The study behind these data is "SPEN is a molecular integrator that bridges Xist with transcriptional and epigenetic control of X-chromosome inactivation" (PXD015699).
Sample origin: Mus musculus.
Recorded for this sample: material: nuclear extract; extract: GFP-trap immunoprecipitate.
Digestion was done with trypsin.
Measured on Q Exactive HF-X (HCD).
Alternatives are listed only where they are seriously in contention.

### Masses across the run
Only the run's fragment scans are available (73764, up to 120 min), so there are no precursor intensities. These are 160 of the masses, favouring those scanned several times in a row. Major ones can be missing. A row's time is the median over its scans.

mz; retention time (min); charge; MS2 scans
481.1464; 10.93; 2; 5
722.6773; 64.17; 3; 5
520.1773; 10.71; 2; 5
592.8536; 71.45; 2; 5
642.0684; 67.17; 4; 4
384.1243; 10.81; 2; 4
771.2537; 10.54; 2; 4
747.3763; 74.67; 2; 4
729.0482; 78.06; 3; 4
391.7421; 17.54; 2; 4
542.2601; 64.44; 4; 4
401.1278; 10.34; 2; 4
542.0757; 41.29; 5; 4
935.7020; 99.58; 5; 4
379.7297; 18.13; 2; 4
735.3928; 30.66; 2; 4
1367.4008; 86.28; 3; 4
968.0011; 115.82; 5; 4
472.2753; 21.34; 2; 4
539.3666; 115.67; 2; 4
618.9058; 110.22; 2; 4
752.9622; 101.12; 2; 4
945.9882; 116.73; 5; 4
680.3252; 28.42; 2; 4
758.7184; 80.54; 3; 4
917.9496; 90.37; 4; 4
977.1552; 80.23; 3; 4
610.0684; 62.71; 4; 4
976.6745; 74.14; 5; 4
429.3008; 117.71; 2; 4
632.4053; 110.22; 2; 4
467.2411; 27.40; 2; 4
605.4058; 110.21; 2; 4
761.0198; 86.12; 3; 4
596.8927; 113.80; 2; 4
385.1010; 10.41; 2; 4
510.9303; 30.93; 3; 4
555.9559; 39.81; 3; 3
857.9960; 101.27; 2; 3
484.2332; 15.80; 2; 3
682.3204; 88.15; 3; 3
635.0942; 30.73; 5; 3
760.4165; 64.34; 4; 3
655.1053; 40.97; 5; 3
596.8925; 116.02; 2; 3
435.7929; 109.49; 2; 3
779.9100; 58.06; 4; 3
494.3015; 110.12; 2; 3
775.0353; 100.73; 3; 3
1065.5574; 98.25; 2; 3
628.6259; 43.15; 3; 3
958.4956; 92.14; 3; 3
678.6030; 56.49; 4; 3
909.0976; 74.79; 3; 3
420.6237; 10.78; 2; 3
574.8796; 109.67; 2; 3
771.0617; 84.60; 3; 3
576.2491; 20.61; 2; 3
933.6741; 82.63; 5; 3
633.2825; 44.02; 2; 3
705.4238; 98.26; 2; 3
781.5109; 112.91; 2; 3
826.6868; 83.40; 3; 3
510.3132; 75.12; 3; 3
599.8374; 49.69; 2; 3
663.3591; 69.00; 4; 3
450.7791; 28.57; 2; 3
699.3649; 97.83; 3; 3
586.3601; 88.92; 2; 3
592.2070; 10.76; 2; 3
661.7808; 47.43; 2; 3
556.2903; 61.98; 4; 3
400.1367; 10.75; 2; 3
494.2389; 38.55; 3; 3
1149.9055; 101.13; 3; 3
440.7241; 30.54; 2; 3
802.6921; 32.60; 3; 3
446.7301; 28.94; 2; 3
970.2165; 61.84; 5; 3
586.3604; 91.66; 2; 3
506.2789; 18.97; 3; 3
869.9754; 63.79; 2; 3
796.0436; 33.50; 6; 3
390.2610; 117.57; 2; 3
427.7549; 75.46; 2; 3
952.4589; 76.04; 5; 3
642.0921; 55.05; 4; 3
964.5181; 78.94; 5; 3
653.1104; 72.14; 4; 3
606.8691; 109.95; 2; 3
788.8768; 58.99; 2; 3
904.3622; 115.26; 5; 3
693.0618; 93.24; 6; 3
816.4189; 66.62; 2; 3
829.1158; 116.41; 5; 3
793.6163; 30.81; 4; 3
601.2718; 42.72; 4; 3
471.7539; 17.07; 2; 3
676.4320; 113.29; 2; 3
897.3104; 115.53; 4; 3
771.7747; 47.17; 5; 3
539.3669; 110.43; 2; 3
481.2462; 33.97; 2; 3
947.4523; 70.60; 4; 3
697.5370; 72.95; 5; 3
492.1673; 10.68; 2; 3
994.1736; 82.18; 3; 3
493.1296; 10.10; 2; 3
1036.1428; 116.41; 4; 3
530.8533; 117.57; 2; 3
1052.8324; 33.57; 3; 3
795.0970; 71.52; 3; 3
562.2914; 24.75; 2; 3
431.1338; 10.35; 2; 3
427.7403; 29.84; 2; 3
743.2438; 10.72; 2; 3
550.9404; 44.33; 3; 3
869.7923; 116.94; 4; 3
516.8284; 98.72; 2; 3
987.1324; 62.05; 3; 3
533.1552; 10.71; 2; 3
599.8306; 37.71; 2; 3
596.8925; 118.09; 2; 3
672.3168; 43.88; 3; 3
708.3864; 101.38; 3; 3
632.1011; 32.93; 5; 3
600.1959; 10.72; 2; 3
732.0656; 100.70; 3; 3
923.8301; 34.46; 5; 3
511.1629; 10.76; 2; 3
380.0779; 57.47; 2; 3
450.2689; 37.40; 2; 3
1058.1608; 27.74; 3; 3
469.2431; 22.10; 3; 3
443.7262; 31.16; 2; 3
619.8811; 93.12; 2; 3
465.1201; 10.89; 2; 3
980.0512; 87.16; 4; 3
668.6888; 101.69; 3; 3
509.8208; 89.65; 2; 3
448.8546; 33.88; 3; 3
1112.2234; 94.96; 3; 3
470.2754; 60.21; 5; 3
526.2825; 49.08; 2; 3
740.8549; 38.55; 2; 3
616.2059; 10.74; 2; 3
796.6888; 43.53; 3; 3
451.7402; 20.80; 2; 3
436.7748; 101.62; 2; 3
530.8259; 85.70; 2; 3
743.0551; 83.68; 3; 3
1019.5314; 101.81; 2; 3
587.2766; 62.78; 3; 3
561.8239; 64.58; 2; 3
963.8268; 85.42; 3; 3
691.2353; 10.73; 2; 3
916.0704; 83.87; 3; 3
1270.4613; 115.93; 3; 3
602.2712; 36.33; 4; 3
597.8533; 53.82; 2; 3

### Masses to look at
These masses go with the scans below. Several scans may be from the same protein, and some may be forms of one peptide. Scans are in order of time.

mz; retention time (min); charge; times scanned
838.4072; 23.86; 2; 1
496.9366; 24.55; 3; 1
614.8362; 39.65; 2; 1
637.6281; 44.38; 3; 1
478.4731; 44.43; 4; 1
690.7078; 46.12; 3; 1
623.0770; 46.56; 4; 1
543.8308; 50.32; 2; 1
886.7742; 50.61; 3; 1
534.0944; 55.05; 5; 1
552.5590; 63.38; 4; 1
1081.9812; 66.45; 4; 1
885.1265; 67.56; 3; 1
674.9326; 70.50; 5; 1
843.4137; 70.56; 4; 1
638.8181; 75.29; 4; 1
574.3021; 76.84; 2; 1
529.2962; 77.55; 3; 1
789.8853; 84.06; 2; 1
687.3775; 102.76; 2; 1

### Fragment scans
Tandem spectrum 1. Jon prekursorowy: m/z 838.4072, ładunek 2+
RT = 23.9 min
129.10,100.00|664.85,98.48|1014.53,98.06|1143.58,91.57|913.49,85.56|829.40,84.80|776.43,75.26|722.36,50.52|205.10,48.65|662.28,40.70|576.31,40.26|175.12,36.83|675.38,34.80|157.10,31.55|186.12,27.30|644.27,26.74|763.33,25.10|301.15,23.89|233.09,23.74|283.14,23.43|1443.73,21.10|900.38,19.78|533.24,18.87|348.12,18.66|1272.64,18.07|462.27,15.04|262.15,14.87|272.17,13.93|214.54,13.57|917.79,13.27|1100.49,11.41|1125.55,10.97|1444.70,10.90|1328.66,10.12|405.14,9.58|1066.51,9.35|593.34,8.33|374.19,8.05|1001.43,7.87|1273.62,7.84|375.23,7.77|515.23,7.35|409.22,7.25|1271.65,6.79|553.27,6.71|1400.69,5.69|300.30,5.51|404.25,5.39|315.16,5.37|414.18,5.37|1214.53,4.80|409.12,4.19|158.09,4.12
Proposed peptide: TMDGKETHTVNSLSR
Confidence: 99%
From: E3 ubiquitin-protein ligase UHRF1 (Uhrf1, Q8VDF2)
Identified fragments: 158.09: y1-NH3; 175.12: y1; 186.12: int. GK; 205.10: a2; 233.09: b2; 262.15: y2; 301.15: int. DGK; 315.16: int. GKE; 348.12: b3; 375.23: y3; 405.14: b4; 462.27: y4; 515.23: b5-H2O; 533.24: b5; 576.31: y5; 644.27: b6-H2O; 662.28: b6; 664.85: y12++; 675.38: y6; 722.36: y13++; 763.33: b7; 776.43: y7; 829.40: precursor-H2O++; 900.38: b8; 913.49: y8; 1001.43: b9; 1014.53: y9; 1100.49: b10; 1125.55: y10-H2O; 1143.58: y10; 1214.53: b11; 1443.73: y13

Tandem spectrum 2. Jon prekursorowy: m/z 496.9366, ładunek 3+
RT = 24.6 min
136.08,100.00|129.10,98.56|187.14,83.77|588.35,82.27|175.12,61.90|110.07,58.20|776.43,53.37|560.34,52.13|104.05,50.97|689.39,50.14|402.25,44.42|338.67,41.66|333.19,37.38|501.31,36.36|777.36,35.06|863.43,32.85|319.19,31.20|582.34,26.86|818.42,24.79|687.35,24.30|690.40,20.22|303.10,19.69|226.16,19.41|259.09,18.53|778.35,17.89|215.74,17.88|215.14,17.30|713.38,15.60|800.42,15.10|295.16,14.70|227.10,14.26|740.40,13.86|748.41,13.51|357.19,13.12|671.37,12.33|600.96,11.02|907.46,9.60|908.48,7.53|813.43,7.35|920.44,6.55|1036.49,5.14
Proposed peptide: RKAPEMSTSVVQR
Confidence: 99%
From: Formin-binding protein 4 (Fnbp4, Q6ZQ03)
Identified fragments: 104.05: immonium M; 175.12: y1; 357.19: b6++; 402.25: y3; 501.31: y4; 582.34: b5; 588.35: y5; 671.37: y6-H2O; 689.39: y6; 713.38: b6; 776.43: y7; 800.42: b7; 907.46: y8; 1036.49: y9

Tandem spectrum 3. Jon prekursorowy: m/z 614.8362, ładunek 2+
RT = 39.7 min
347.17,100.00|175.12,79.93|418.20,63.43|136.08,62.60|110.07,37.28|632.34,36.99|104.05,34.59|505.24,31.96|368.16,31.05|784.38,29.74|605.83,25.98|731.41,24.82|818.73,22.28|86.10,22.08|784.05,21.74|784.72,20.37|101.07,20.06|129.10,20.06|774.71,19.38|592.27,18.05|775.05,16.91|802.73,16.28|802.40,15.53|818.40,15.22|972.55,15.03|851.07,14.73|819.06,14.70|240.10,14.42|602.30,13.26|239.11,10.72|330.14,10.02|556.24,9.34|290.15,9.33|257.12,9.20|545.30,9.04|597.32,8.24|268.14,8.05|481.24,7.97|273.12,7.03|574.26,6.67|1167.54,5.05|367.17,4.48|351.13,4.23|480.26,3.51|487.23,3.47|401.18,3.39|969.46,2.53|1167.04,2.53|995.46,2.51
Proposed peptide: QQQLVSGLAER
Confidence: 99%
From: Formin-binding protein 4 (Fnbp4, Q6ZQ03)
Identified fragments: 86.10: immonium L/I; 101.07: a1; 175.12: y1; 239.11: b2-H2O; 240.10: b2-NH3; 257.12: b2; 367.17: b3-H2O; 368.16: b3-NH3; 480.26: b4-H2O; 481.24: b4-NH3; 545.30: y5; 605.83: precursor-H2O++; 632.34: y6; 731.41: y7; 972.55: y9

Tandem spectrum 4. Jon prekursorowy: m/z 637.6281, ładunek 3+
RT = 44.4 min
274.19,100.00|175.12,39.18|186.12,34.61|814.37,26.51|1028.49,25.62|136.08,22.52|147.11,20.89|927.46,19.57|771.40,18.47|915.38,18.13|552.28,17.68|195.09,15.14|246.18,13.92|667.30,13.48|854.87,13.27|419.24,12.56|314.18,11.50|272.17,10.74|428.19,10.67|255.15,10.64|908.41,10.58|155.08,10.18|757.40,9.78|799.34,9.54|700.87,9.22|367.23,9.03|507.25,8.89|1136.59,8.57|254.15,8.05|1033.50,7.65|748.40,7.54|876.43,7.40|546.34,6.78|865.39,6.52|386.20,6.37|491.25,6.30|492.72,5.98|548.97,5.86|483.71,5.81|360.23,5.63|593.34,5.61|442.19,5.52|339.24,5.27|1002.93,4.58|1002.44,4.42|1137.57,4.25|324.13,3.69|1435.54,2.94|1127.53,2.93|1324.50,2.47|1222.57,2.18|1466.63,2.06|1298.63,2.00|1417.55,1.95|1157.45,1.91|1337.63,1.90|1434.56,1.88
Proposed peptide: GKQMEDGHTLFDYDVR
Confidence: 99%
From: E3 ubiquitin-protein ligase UHRF1 (Uhrf1, Q8VDF2)
Identified fragments: 136.08: immonium Y; 175.12: y1; 186.12: b2; 195.09: int. GH; 274.19: y2; 314.18: b3; 428.19: b4-NH3; 442.19: b8++; 483.71: b9-H2O++; 492.72: b9++; 552.28: y4; 667.30: y5; 799.34: y13++; 814.37: y6; 854.87: y14-NH3++; 927.46: y7; 1028.49: y8; 1337.63: y11

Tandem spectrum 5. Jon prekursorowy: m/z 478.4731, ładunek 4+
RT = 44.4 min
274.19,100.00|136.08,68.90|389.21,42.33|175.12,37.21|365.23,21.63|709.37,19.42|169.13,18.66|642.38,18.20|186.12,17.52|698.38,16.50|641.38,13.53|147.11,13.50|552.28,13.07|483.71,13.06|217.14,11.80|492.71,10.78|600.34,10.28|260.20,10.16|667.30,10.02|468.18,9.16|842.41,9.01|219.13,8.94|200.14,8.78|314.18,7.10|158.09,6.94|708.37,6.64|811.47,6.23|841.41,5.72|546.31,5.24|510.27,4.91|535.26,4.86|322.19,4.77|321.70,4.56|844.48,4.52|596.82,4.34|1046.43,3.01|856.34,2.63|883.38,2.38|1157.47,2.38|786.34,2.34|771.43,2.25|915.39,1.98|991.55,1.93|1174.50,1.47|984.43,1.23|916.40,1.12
The same neutral mass as scan 4, at another charge and at about the same time. Recurring here: scan 4's b2, b3, b9++, y1, y2, y4 and y5.
Proposed peptide: GKQMEDGHTLFDYDVR
Confidence: 99%
From: E3 ubiquitin-protein ligase UHRF1 (Uhrf1, Q8VDF2)
Identified fragments: 136.08: immonium Y; 158.09: y1-NH3; 175.12: y1; 186.12: b2; 274.19: y2; 314.18: b3; 389.21: y3; 483.71: b9-H2O++; 492.71: b9++; 535.26: y4-NH3; 552.28: y4; 667.30: y5; 883.38: b8; 984.43: b9

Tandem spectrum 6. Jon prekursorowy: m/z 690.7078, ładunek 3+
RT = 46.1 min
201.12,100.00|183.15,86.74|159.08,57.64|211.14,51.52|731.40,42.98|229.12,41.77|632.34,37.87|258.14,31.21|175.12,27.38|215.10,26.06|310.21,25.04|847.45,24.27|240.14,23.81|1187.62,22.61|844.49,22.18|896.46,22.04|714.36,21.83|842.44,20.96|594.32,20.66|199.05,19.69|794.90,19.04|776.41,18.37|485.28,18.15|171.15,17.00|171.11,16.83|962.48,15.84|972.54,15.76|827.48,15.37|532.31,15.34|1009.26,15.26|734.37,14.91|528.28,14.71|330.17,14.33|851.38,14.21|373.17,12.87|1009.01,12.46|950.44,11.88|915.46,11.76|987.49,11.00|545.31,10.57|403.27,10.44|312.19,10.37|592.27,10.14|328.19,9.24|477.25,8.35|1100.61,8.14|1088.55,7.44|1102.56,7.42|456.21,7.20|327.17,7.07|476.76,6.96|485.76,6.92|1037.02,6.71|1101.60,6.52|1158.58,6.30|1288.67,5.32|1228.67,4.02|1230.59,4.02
Compared with scan 3, the neutral mass is about 841.44 Da heavier. Recurring here: that scan's y1, y5, y6 and y7.
Proposed peptide: RIEEWKQQQLVSGLAER
Confidence: 99%
From: Formin-binding protein 4 (Fnbp4, Q6ZQ03)
Identified fragments: 175.12: y1; 240.14: int. SGL-H2O; 258.14: int. SGL; 476.76: b7-H2O++; 477.25: b7-NH3++; 485.76: b7++; 528.28: b4; 545.31: y5; 632.34: y6; 714.36: b5; 731.40: y7; 844.49: y8; 1100.61: y10; 1228.67: y11

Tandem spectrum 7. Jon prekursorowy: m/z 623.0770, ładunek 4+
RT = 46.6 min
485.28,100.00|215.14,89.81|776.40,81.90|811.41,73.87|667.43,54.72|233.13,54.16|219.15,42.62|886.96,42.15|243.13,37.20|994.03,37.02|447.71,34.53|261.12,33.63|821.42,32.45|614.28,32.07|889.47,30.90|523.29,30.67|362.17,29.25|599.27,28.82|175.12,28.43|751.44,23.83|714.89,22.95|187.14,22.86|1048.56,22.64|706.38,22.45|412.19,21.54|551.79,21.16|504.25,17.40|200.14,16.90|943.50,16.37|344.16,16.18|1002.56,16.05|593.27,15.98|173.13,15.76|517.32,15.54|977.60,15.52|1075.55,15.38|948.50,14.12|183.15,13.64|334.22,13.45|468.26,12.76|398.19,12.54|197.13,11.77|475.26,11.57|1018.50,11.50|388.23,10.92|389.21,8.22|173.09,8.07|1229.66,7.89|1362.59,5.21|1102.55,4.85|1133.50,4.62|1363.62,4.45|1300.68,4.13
Proposed peptide: LEPYTLSEQQANLIKEDKGNAK
Confidence: 90%
From: E3 ubiquitin-protein ligase UHRF1 (Uhrf1, Q8VDF2)
Identified fragments: 200.14: y2-H2O; 215.14: a2; 243.13: b2; 344.16: int. PYT-H2O; 362.17: int. PYT; 389.21: y4; 475.26: int. PYTL; 706.38: y13-NH3++; 714.89: y13++; 886.96: y16++; 889.47: y8; 943.50: y17++; 994.03: y18++; 1002.56: y9; 1075.55: y19++

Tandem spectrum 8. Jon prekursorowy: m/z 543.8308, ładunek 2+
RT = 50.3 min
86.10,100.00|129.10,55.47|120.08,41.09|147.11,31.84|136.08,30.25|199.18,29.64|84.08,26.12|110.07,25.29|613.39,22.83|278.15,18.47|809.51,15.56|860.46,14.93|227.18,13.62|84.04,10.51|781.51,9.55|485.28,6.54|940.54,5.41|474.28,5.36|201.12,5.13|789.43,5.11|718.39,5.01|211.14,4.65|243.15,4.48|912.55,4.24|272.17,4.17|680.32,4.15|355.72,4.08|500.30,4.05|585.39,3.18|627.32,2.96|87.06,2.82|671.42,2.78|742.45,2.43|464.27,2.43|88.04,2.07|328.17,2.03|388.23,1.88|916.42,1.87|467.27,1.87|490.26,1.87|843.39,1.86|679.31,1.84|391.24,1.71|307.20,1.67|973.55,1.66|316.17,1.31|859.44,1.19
Proposed peptide: RMVLLPVMK
Confidence: 98%
From: Spermatid perinuclear RNA-binding protein (Strbp, Q91WM1)
Identified fragments: 84.08: immonium K-NH3; 86.10: immonium L/I; 129.10: y1-H2O; 147.11: y1; 278.15: y2; 307.20: b5++; 328.17: int. PVM; 355.72: b6++; 474.28: y4; 500.30: b4; 585.39: a5; 613.39: b5; 781.51: a7; 809.51: b7; 912.55: a8; 940.54: b8

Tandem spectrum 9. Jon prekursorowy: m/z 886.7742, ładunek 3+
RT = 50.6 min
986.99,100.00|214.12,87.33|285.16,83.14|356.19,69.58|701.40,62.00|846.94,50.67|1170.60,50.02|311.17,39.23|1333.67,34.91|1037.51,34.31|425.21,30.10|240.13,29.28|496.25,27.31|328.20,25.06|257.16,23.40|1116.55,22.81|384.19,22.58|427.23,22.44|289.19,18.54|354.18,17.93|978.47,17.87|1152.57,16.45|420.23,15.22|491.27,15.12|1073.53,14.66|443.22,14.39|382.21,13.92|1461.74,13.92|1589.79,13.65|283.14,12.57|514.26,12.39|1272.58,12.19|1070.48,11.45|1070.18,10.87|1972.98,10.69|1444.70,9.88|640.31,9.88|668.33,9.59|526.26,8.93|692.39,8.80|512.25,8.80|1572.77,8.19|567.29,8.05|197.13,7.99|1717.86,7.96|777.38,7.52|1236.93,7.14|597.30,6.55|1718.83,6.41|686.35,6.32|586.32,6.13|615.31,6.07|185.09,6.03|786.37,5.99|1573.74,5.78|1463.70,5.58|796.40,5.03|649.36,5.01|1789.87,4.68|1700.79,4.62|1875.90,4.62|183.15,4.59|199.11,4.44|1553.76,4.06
Proposed peptide: AAAAAASATPSAQQQYGFQHPLAMAAK
Confidence: 99%
From: Splicing factor 1 (Sf1, D3YZC9)
Identified fragments: 185.09: int. PS; 199.11: int. TP; 214.12: b3; 257.16: a4; 285.16: b4; 289.19: y3; 328.20: a5; 356.19: b5; 384.19: int. PSAQ; 420.23: y4; 427.23: b6; 491.27: y5; 496.25: b7-H2O; 512.25: int. PSAQQ; 514.26: b7; 567.29: b8-H2O; 640.31: int. PSAQQQ; 668.33: b9-H2O; 686.35: b9; 701.40: y7; 978.47: y18-NH3++; 986.99: y18++; 1037.51: y19++; 1116.55: y21++; 1170.60: y11; 1333.67: y12; 1444.70: y13-NH3; 1461.74: y13; 1572.77: y14-NH3; 1589.79: y14; 1717.86: y15; 1972.98: y18

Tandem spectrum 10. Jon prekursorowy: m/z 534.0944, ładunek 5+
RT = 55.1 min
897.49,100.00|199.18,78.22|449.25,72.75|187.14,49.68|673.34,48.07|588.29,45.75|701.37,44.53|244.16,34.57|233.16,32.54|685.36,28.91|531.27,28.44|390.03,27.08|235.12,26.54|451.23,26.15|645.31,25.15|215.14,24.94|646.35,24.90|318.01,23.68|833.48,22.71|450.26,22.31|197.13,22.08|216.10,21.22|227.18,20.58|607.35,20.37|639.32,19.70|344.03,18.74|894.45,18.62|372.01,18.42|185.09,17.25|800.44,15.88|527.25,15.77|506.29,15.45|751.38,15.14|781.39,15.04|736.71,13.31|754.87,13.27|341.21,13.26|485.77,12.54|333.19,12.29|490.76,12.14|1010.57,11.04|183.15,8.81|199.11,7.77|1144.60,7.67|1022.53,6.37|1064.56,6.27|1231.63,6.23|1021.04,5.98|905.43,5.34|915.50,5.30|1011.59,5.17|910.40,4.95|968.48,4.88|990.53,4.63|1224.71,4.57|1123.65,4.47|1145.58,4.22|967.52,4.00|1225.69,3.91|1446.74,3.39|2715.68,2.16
Proposed peptide: LLPSQSPDQHPNKTLLPVLHFER
Confidence: 99%
From: F-box only protein 5 (Fbxo5, Q7TSG3)
Identified fragments: 199.18: a2; 227.18: b2; 449.25: y7++; 451.23: y3; 588.29: y4; 701.37: y5; 800.44: y6; 897.49: y7; 1010.57: y8; 1021.04: y17++; 1064.56: y18++; 1123.65: y9; 1224.71: y10

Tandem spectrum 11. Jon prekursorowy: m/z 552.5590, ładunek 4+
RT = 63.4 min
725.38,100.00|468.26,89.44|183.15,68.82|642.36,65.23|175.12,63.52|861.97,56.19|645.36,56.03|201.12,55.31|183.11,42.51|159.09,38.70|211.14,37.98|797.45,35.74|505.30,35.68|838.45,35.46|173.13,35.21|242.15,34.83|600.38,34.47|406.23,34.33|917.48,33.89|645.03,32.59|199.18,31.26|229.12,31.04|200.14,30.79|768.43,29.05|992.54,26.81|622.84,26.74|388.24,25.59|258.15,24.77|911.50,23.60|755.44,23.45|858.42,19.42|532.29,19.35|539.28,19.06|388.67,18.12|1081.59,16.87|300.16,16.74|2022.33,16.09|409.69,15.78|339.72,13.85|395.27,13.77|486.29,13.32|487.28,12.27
Proposed peptide: SGLQVEDLNRLNIIHVTGTK
Confidence: 90%
From: Folylpolyglutamate synthase, mitochondrial (Fpgs, P48760)
Identified fragments: 258.15: b3; 406.23: y4; 505.30: y5; 642.36: y6; 755.44: y7; 797.45: y14++; 861.97: y15++; 911.50: y16++

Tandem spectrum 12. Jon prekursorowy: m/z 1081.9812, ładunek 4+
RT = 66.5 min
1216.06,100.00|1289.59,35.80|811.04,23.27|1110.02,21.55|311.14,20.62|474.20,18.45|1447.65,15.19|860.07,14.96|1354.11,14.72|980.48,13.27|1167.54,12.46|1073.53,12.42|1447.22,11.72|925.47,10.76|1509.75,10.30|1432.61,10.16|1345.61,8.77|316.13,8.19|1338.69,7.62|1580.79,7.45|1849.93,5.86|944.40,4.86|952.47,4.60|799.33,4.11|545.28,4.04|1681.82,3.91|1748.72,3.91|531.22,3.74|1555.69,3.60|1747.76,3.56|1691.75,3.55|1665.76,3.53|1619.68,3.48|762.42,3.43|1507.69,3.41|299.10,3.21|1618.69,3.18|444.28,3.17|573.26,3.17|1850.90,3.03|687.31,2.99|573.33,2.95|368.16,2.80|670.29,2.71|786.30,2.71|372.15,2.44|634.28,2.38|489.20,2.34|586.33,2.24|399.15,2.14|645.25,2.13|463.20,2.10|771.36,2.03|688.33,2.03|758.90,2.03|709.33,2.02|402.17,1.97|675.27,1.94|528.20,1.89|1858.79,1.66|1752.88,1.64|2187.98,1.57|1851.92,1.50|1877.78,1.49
Proposed peptide: YFYVNEQSGESQWEFPDGEEEEESQTKEVRDESLPK
Confidence: 90%
From: Formin-binding protein 4 (Fnbp4, Q6ZQ03)
Identified fragments: 311.14: b2; 316.13: int. WE; 372.15: int. NEQ; 399.15: int. PDGE; 444.28: y4; 463.20: int. WEF; 474.20: b3; 489.20: int. EFPD; 528.20: int. PDGEE; 545.28: a4; 573.26: b4; 573.33: y5; 670.29: b5-NH3; 687.31: b5; 758.90: y13++; 799.33: b6-NH3; 811.04: y21+++; 860.07: y22+++; 944.40: b7; 952.47: y16++; 1110.02: y19++; 1167.54: y20++; 1216.06: y21++; 1289.59: y22++; 1345.61: y23-NH3++; 1354.11: y23++; 1432.61: b12; 1618.69: b13; 1619.68: b13 13C; 1877.78: b15-NH3

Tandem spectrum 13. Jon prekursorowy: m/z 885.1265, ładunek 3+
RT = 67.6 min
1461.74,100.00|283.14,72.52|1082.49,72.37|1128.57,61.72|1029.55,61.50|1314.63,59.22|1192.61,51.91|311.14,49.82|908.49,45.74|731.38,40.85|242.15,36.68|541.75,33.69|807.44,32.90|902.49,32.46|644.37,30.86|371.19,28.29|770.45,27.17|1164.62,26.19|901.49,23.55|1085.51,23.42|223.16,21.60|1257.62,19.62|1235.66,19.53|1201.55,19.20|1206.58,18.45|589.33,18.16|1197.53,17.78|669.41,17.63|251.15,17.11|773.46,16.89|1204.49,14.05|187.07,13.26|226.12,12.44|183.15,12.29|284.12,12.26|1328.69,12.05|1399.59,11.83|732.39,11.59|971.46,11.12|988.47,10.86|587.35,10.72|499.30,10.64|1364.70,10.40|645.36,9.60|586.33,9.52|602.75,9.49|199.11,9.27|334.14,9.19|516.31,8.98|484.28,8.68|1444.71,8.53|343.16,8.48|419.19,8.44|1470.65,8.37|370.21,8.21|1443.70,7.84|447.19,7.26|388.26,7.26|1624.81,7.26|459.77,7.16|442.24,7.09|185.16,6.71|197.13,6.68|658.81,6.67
Proposed peptide: TRQLGLTMQYPEGYLEALANKEK
Confidence: 99%
From: E3 ubiquitin-protein ligase UHRF1 (Uhrf1, Q8VDF2)
Identified fragments: 284.12: int. PEG; 370.21: int. ALAN; 442.24: b8-H2O++; 447.19: int. YPEG; 499.30: b4; 589.33: y5; 669.41: b6; 731.38: y13++; 770.45: b7; 773.46: y7; 901.49: b8; 902.49: y8; 1029.55: b9; 1164.62: a10; 1192.61: b10; 1235.66: y11; 1364.70: y12; 1444.71: y13-NH3; 1461.74: y13; 1624.81: y14

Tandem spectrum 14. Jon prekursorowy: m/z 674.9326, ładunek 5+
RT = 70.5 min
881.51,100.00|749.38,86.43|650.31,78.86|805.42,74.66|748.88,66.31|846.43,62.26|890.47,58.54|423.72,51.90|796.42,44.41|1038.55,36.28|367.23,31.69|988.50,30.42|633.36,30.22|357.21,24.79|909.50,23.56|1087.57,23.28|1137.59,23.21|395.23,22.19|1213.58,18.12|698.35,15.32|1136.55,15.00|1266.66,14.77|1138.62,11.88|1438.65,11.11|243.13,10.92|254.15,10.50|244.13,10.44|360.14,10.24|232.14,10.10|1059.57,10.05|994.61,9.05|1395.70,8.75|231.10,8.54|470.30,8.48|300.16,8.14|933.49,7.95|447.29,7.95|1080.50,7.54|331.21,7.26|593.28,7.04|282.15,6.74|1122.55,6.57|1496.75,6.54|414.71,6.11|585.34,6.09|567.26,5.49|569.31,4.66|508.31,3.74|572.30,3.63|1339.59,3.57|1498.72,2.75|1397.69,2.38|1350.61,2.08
Proposed peptide: GM[+15.9949]ACVGRTTECTIVPANHFGPIPGVPVGTMWR
Confidence: 90%
From: E3 ubiquitin-protein ligase UHRF1 (Uhrf1, Q8VDF2)
Identified fragments: 254.15: int. PGV; 367.23: int. IPGV; 414.71: y7-H2O++; 423.72: y7++; 593.28: y4; 650.31: y5; 749.38: y6; 846.43: y7; 1136.55: b22++; 1213.58: b24++; 1339.59: b13; 1438.65: b14; 1496.75: y28++

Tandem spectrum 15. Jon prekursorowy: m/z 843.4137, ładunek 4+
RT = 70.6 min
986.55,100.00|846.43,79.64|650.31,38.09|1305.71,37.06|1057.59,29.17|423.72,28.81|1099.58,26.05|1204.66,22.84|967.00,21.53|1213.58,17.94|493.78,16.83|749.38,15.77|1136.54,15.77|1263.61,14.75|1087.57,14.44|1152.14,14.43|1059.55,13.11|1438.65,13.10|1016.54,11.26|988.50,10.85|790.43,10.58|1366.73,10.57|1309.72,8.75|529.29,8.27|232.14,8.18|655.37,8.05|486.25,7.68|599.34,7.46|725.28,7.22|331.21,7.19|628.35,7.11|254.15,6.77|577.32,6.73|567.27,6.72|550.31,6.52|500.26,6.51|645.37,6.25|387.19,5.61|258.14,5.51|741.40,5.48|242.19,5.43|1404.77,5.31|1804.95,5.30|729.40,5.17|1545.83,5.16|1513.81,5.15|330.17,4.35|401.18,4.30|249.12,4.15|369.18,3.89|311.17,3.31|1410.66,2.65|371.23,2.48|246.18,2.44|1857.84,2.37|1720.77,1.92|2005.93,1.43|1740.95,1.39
Same neutral mass as scan 14, in a different charge state and at about the same time. Shared peaks include scan 14's b14, b22++, b24++, y5, y6, y7 and y7++.
Proposed peptide: GM[+15.9949]ACVGRTTECTIVPANHFGPIPGVPVGTMWR
Confidence: 90%
From: E3 ubiquitin-protein ligase UHRF1 (Uhrf1, Q8VDF2)
Identified fragments: 254.15: int. PGV; 258.14: int. VGT; 423.72: y7++; 567.27: int. PANHF; 650.31: y5; 655.37: y12++; 749.38: y6; 846.43: y7; 967.00: y18++; 1016.54: y19++; 1099.58: y10; 1136.54: b22++; 1213.58: b24++; 1309.72: y12; 1366.73: y13; 1410.66: a14; 1438.65: b14; 1513.81: y14; 1720.77: b17; 1857.84: b18

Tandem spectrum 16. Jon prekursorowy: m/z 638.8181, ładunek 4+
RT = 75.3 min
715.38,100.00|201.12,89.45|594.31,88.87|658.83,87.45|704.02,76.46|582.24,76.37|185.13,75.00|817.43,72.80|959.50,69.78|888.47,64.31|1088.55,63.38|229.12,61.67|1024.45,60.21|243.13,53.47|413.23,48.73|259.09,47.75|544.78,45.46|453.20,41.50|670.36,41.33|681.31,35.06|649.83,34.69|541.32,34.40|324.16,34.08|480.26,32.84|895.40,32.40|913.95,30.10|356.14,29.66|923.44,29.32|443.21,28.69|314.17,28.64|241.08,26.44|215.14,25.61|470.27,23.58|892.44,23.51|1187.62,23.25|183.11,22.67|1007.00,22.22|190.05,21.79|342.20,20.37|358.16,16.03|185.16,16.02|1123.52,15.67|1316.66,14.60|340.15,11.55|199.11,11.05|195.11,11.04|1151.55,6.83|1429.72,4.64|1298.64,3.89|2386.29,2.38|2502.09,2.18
Proposed peptide: ALEEPPEEEVLEVEAAFEKHTR
Confidence: 99%
From: Zinc finger protein 710 (Znf710, Q3U288)
Identified fragments: 185.13: b2; 195.11: int. PP; 201.12: int. EV-CO; 215.14: int. LE-CO; 229.12: int. EV; 241.08: int. EE-H2O; 243.13: int. LE; 259.09: int. EE; 314.17: b3; 324.16: int. EPP; 340.15: int. EEV-H2O; 342.20: int. EVL; 356.14: int. EEP; 358.16: int. EEV; 413.23: y3; 443.21: b4; 453.20: int. EEPP; 480.26: y8++; 541.32: y4; 544.78: y9++; 582.24: int. PPEEE; 594.31: y10++; 649.83: y11-H2O++; 658.83: y11++; 670.36: y5; 681.31: int. PPEEEV; 704.02: y18+++; 715.38: y12++; 817.43: y6; 888.47: y7; 895.40: b8; 959.50: y8; 1007.00: y17++; 1024.45: b9; 1088.55: y9; 1123.52: b10; 1187.62: y10; 1298.64: y11-H2O; 1316.66: y11

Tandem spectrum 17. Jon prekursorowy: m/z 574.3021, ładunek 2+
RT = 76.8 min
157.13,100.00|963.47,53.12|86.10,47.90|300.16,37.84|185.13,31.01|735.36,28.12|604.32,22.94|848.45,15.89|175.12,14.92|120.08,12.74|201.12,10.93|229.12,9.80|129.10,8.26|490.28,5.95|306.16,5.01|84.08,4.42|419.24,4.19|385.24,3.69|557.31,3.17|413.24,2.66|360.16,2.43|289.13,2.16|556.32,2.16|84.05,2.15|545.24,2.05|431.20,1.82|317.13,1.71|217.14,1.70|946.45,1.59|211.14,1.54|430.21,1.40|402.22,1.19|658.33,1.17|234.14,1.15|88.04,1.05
Proposed peptide: AIDLMNALMR
Confidence: 99%
From: Spermatid perinuclear RNA-binding protein (Strbp, Q91WM1)
Identified fragments: 86.10: immonium L/I; 88.04: immonium D; 157.13: a2; 175.12: y1; 185.13: b2; 201.12: int. ID-CO; 229.12: int. ID; 289.13: y2-NH3; 300.16: b3; 306.16: y2; 317.13: int. MNA; 360.16: int. DLM; 385.24: a4; 402.22: y3-NH3; 413.24: b4; 419.24: y3; 430.21: int. LMNA; 490.28: y4; 604.32: y5; 735.36: y6; 848.45: y7; 946.45: y8-NH3; 963.47: y8

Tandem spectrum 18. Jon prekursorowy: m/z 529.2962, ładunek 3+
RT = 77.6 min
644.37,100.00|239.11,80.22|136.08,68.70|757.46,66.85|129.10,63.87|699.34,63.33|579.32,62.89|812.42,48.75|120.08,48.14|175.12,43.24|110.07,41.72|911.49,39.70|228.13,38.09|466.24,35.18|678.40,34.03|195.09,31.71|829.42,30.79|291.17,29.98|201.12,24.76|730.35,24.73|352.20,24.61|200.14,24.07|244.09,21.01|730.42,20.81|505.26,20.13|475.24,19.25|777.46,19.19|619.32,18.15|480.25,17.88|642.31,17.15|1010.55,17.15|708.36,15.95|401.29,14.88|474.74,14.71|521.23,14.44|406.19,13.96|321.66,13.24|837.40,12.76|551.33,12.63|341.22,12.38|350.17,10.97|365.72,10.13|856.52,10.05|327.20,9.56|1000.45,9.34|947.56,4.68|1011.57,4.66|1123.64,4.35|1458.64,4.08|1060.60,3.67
Proposed peptide: KLNMDQVLDQILR
Confidence: 90%
From: F-box only protein 38 (Fbxo38, Q8BMI0)
Identified fragments: 175.12: y1; 341.22: int. QVL; 401.29: y3; 644.37: y5; 730.35: b6; 757.46: y6; 829.42: b7; 856.52: y7

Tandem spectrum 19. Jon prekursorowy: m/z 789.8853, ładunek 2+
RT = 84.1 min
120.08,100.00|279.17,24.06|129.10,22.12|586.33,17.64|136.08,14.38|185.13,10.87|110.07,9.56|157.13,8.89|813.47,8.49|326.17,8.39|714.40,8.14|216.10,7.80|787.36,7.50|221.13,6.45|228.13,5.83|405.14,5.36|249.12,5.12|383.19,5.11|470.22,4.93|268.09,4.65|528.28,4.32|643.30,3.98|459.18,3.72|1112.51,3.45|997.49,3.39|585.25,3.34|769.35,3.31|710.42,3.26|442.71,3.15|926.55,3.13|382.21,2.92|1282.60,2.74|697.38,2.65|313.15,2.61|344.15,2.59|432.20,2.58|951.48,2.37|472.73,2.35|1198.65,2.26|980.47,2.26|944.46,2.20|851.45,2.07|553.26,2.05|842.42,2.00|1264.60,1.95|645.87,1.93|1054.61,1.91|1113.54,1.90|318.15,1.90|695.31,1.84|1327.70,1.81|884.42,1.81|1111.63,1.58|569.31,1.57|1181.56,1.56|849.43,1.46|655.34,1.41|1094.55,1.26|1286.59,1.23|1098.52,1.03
Proposed peptide: ALSQQDSGPLDSTFI
Confidence: 99%
From: Suppressor APC domain-containing protein 2 (Sapcd2, Q9D818)
Identified fragments: 120.08: immonium F; 157.13: a2; 185.13: b2; 216.10: int. SQ; 221.13: int. TF-CO; 249.12: int. TF; 279.17: y2; 326.17: int. PLD; 344.15: int. SQQ; 382.21: b4-H2O; 383.19: b4-NH3; 459.18: int. SQQD; 528.28: b5; 643.30: b6; 769.35: b8-H2O; 787.36: b8; 849.43: y8; 884.42: b9; 980.47: b10-NH3; 997.49: b10; 1112.51: b11; 1282.60: b13-H2O

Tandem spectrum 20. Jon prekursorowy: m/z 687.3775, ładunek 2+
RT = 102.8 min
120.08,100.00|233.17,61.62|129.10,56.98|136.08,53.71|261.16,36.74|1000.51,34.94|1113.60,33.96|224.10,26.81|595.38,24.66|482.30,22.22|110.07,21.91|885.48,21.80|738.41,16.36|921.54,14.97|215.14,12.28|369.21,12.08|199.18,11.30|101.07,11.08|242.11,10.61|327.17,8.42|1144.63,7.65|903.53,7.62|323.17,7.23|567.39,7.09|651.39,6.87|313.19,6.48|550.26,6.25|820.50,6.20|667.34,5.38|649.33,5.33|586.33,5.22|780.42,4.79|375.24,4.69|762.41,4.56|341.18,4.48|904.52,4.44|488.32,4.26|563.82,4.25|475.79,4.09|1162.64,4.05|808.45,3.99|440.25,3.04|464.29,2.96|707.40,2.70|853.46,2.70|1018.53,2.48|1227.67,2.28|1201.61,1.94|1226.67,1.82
Proposed peptide: FLIDFSYLLSR
Confidence: 99%
From: Histone acetyltransferase KAT6B (Kat6b, Q8BRB7)
Identified fragments: 120.08: immonium F; 136.08: immonium Y; 233.17: a2; 261.16: b2; 375.24: y3; 488.32: y4; 651.39: y5; 738.41: y6; 885.48: y7; 1000.51: y8; 1113.60: y9; 1226.67: y10; 1227.67: y10 13C

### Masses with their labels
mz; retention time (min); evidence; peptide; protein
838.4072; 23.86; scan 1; TMDGKETHTVNSLSR; Uhrf1
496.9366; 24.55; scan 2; RKAPEMSTSVVQR; Fnbp4
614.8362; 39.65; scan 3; QQQLVSGLAER; Fnbp4
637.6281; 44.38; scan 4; GKQMEDGHTLFDYDVR; Uhrf1
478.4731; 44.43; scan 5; GKQMEDGHTLFDYDVR; Uhrf1
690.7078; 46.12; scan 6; RIEEWKQQQLVSGLAER; Fnbp4
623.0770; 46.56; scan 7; LEPYTLSEQQANLIKEDKGNAK; Uhrf1
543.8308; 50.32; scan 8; RMVLLPVMK; Strbp
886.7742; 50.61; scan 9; AAAAAASATPSAQQQYGFQHPLAMAAK; Sf1
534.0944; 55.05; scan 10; LLPSQSPDQHPNKTLLPVLHFER; Fbxo5
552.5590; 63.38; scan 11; SGLQVEDLNRLNIIHVTGTK; Fpgs
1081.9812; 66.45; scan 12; YFYVNEQSGESQWEFPDGEEEEESQTKEVRDESLPK; Fnbp4
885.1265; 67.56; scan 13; TRQLGLTMQYPEGYLEALANKEK; Uhrf1
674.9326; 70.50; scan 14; GM[+15.9949]ACVGRTTECTIVPANHFGPIPGVPVGTMWR; Uhrf1
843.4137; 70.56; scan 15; GM[+15.9949]ACVGRTTECTIVPANHFGPIPGVPVGTMWR; Uhrf1
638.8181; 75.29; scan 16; ALEEPPEEEVLEVEAAFEKHTR; Znf710
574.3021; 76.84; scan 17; AIDLMNALMR; Strbp
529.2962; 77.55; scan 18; KLNMDQVLDQILR; Fbxo38
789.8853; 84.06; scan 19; ALSQQDSGPLDSTFI; Sapcd2
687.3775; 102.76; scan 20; FLIDFSYLLSR; Kat6b

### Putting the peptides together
- Scans 1, 4, 5, 7, 13, 14 and 15: 5 peptides of E3 ubiquitin-protein ligase UHRF1 (Uhrf1, Q8VDF2). These scans cover residues 7-21, 49-64, 405-436, 602-624 and 665-686 of its 782 residues.
- Scans 2, 3, 6 and 12: 4 peptides of Formin-binding protein 4 (Fnbp4, Q6ZQ03). These scans cover residues 620-655, 800-812 and 991-1007 of its 1031 residues.
- Scans 8 and 17: 2 peptides of Spermatid perinuclear RNA-binding protein (Strbp, Q91WM1). These scans cover residues 385-394 and 652-660 of its 672 residues.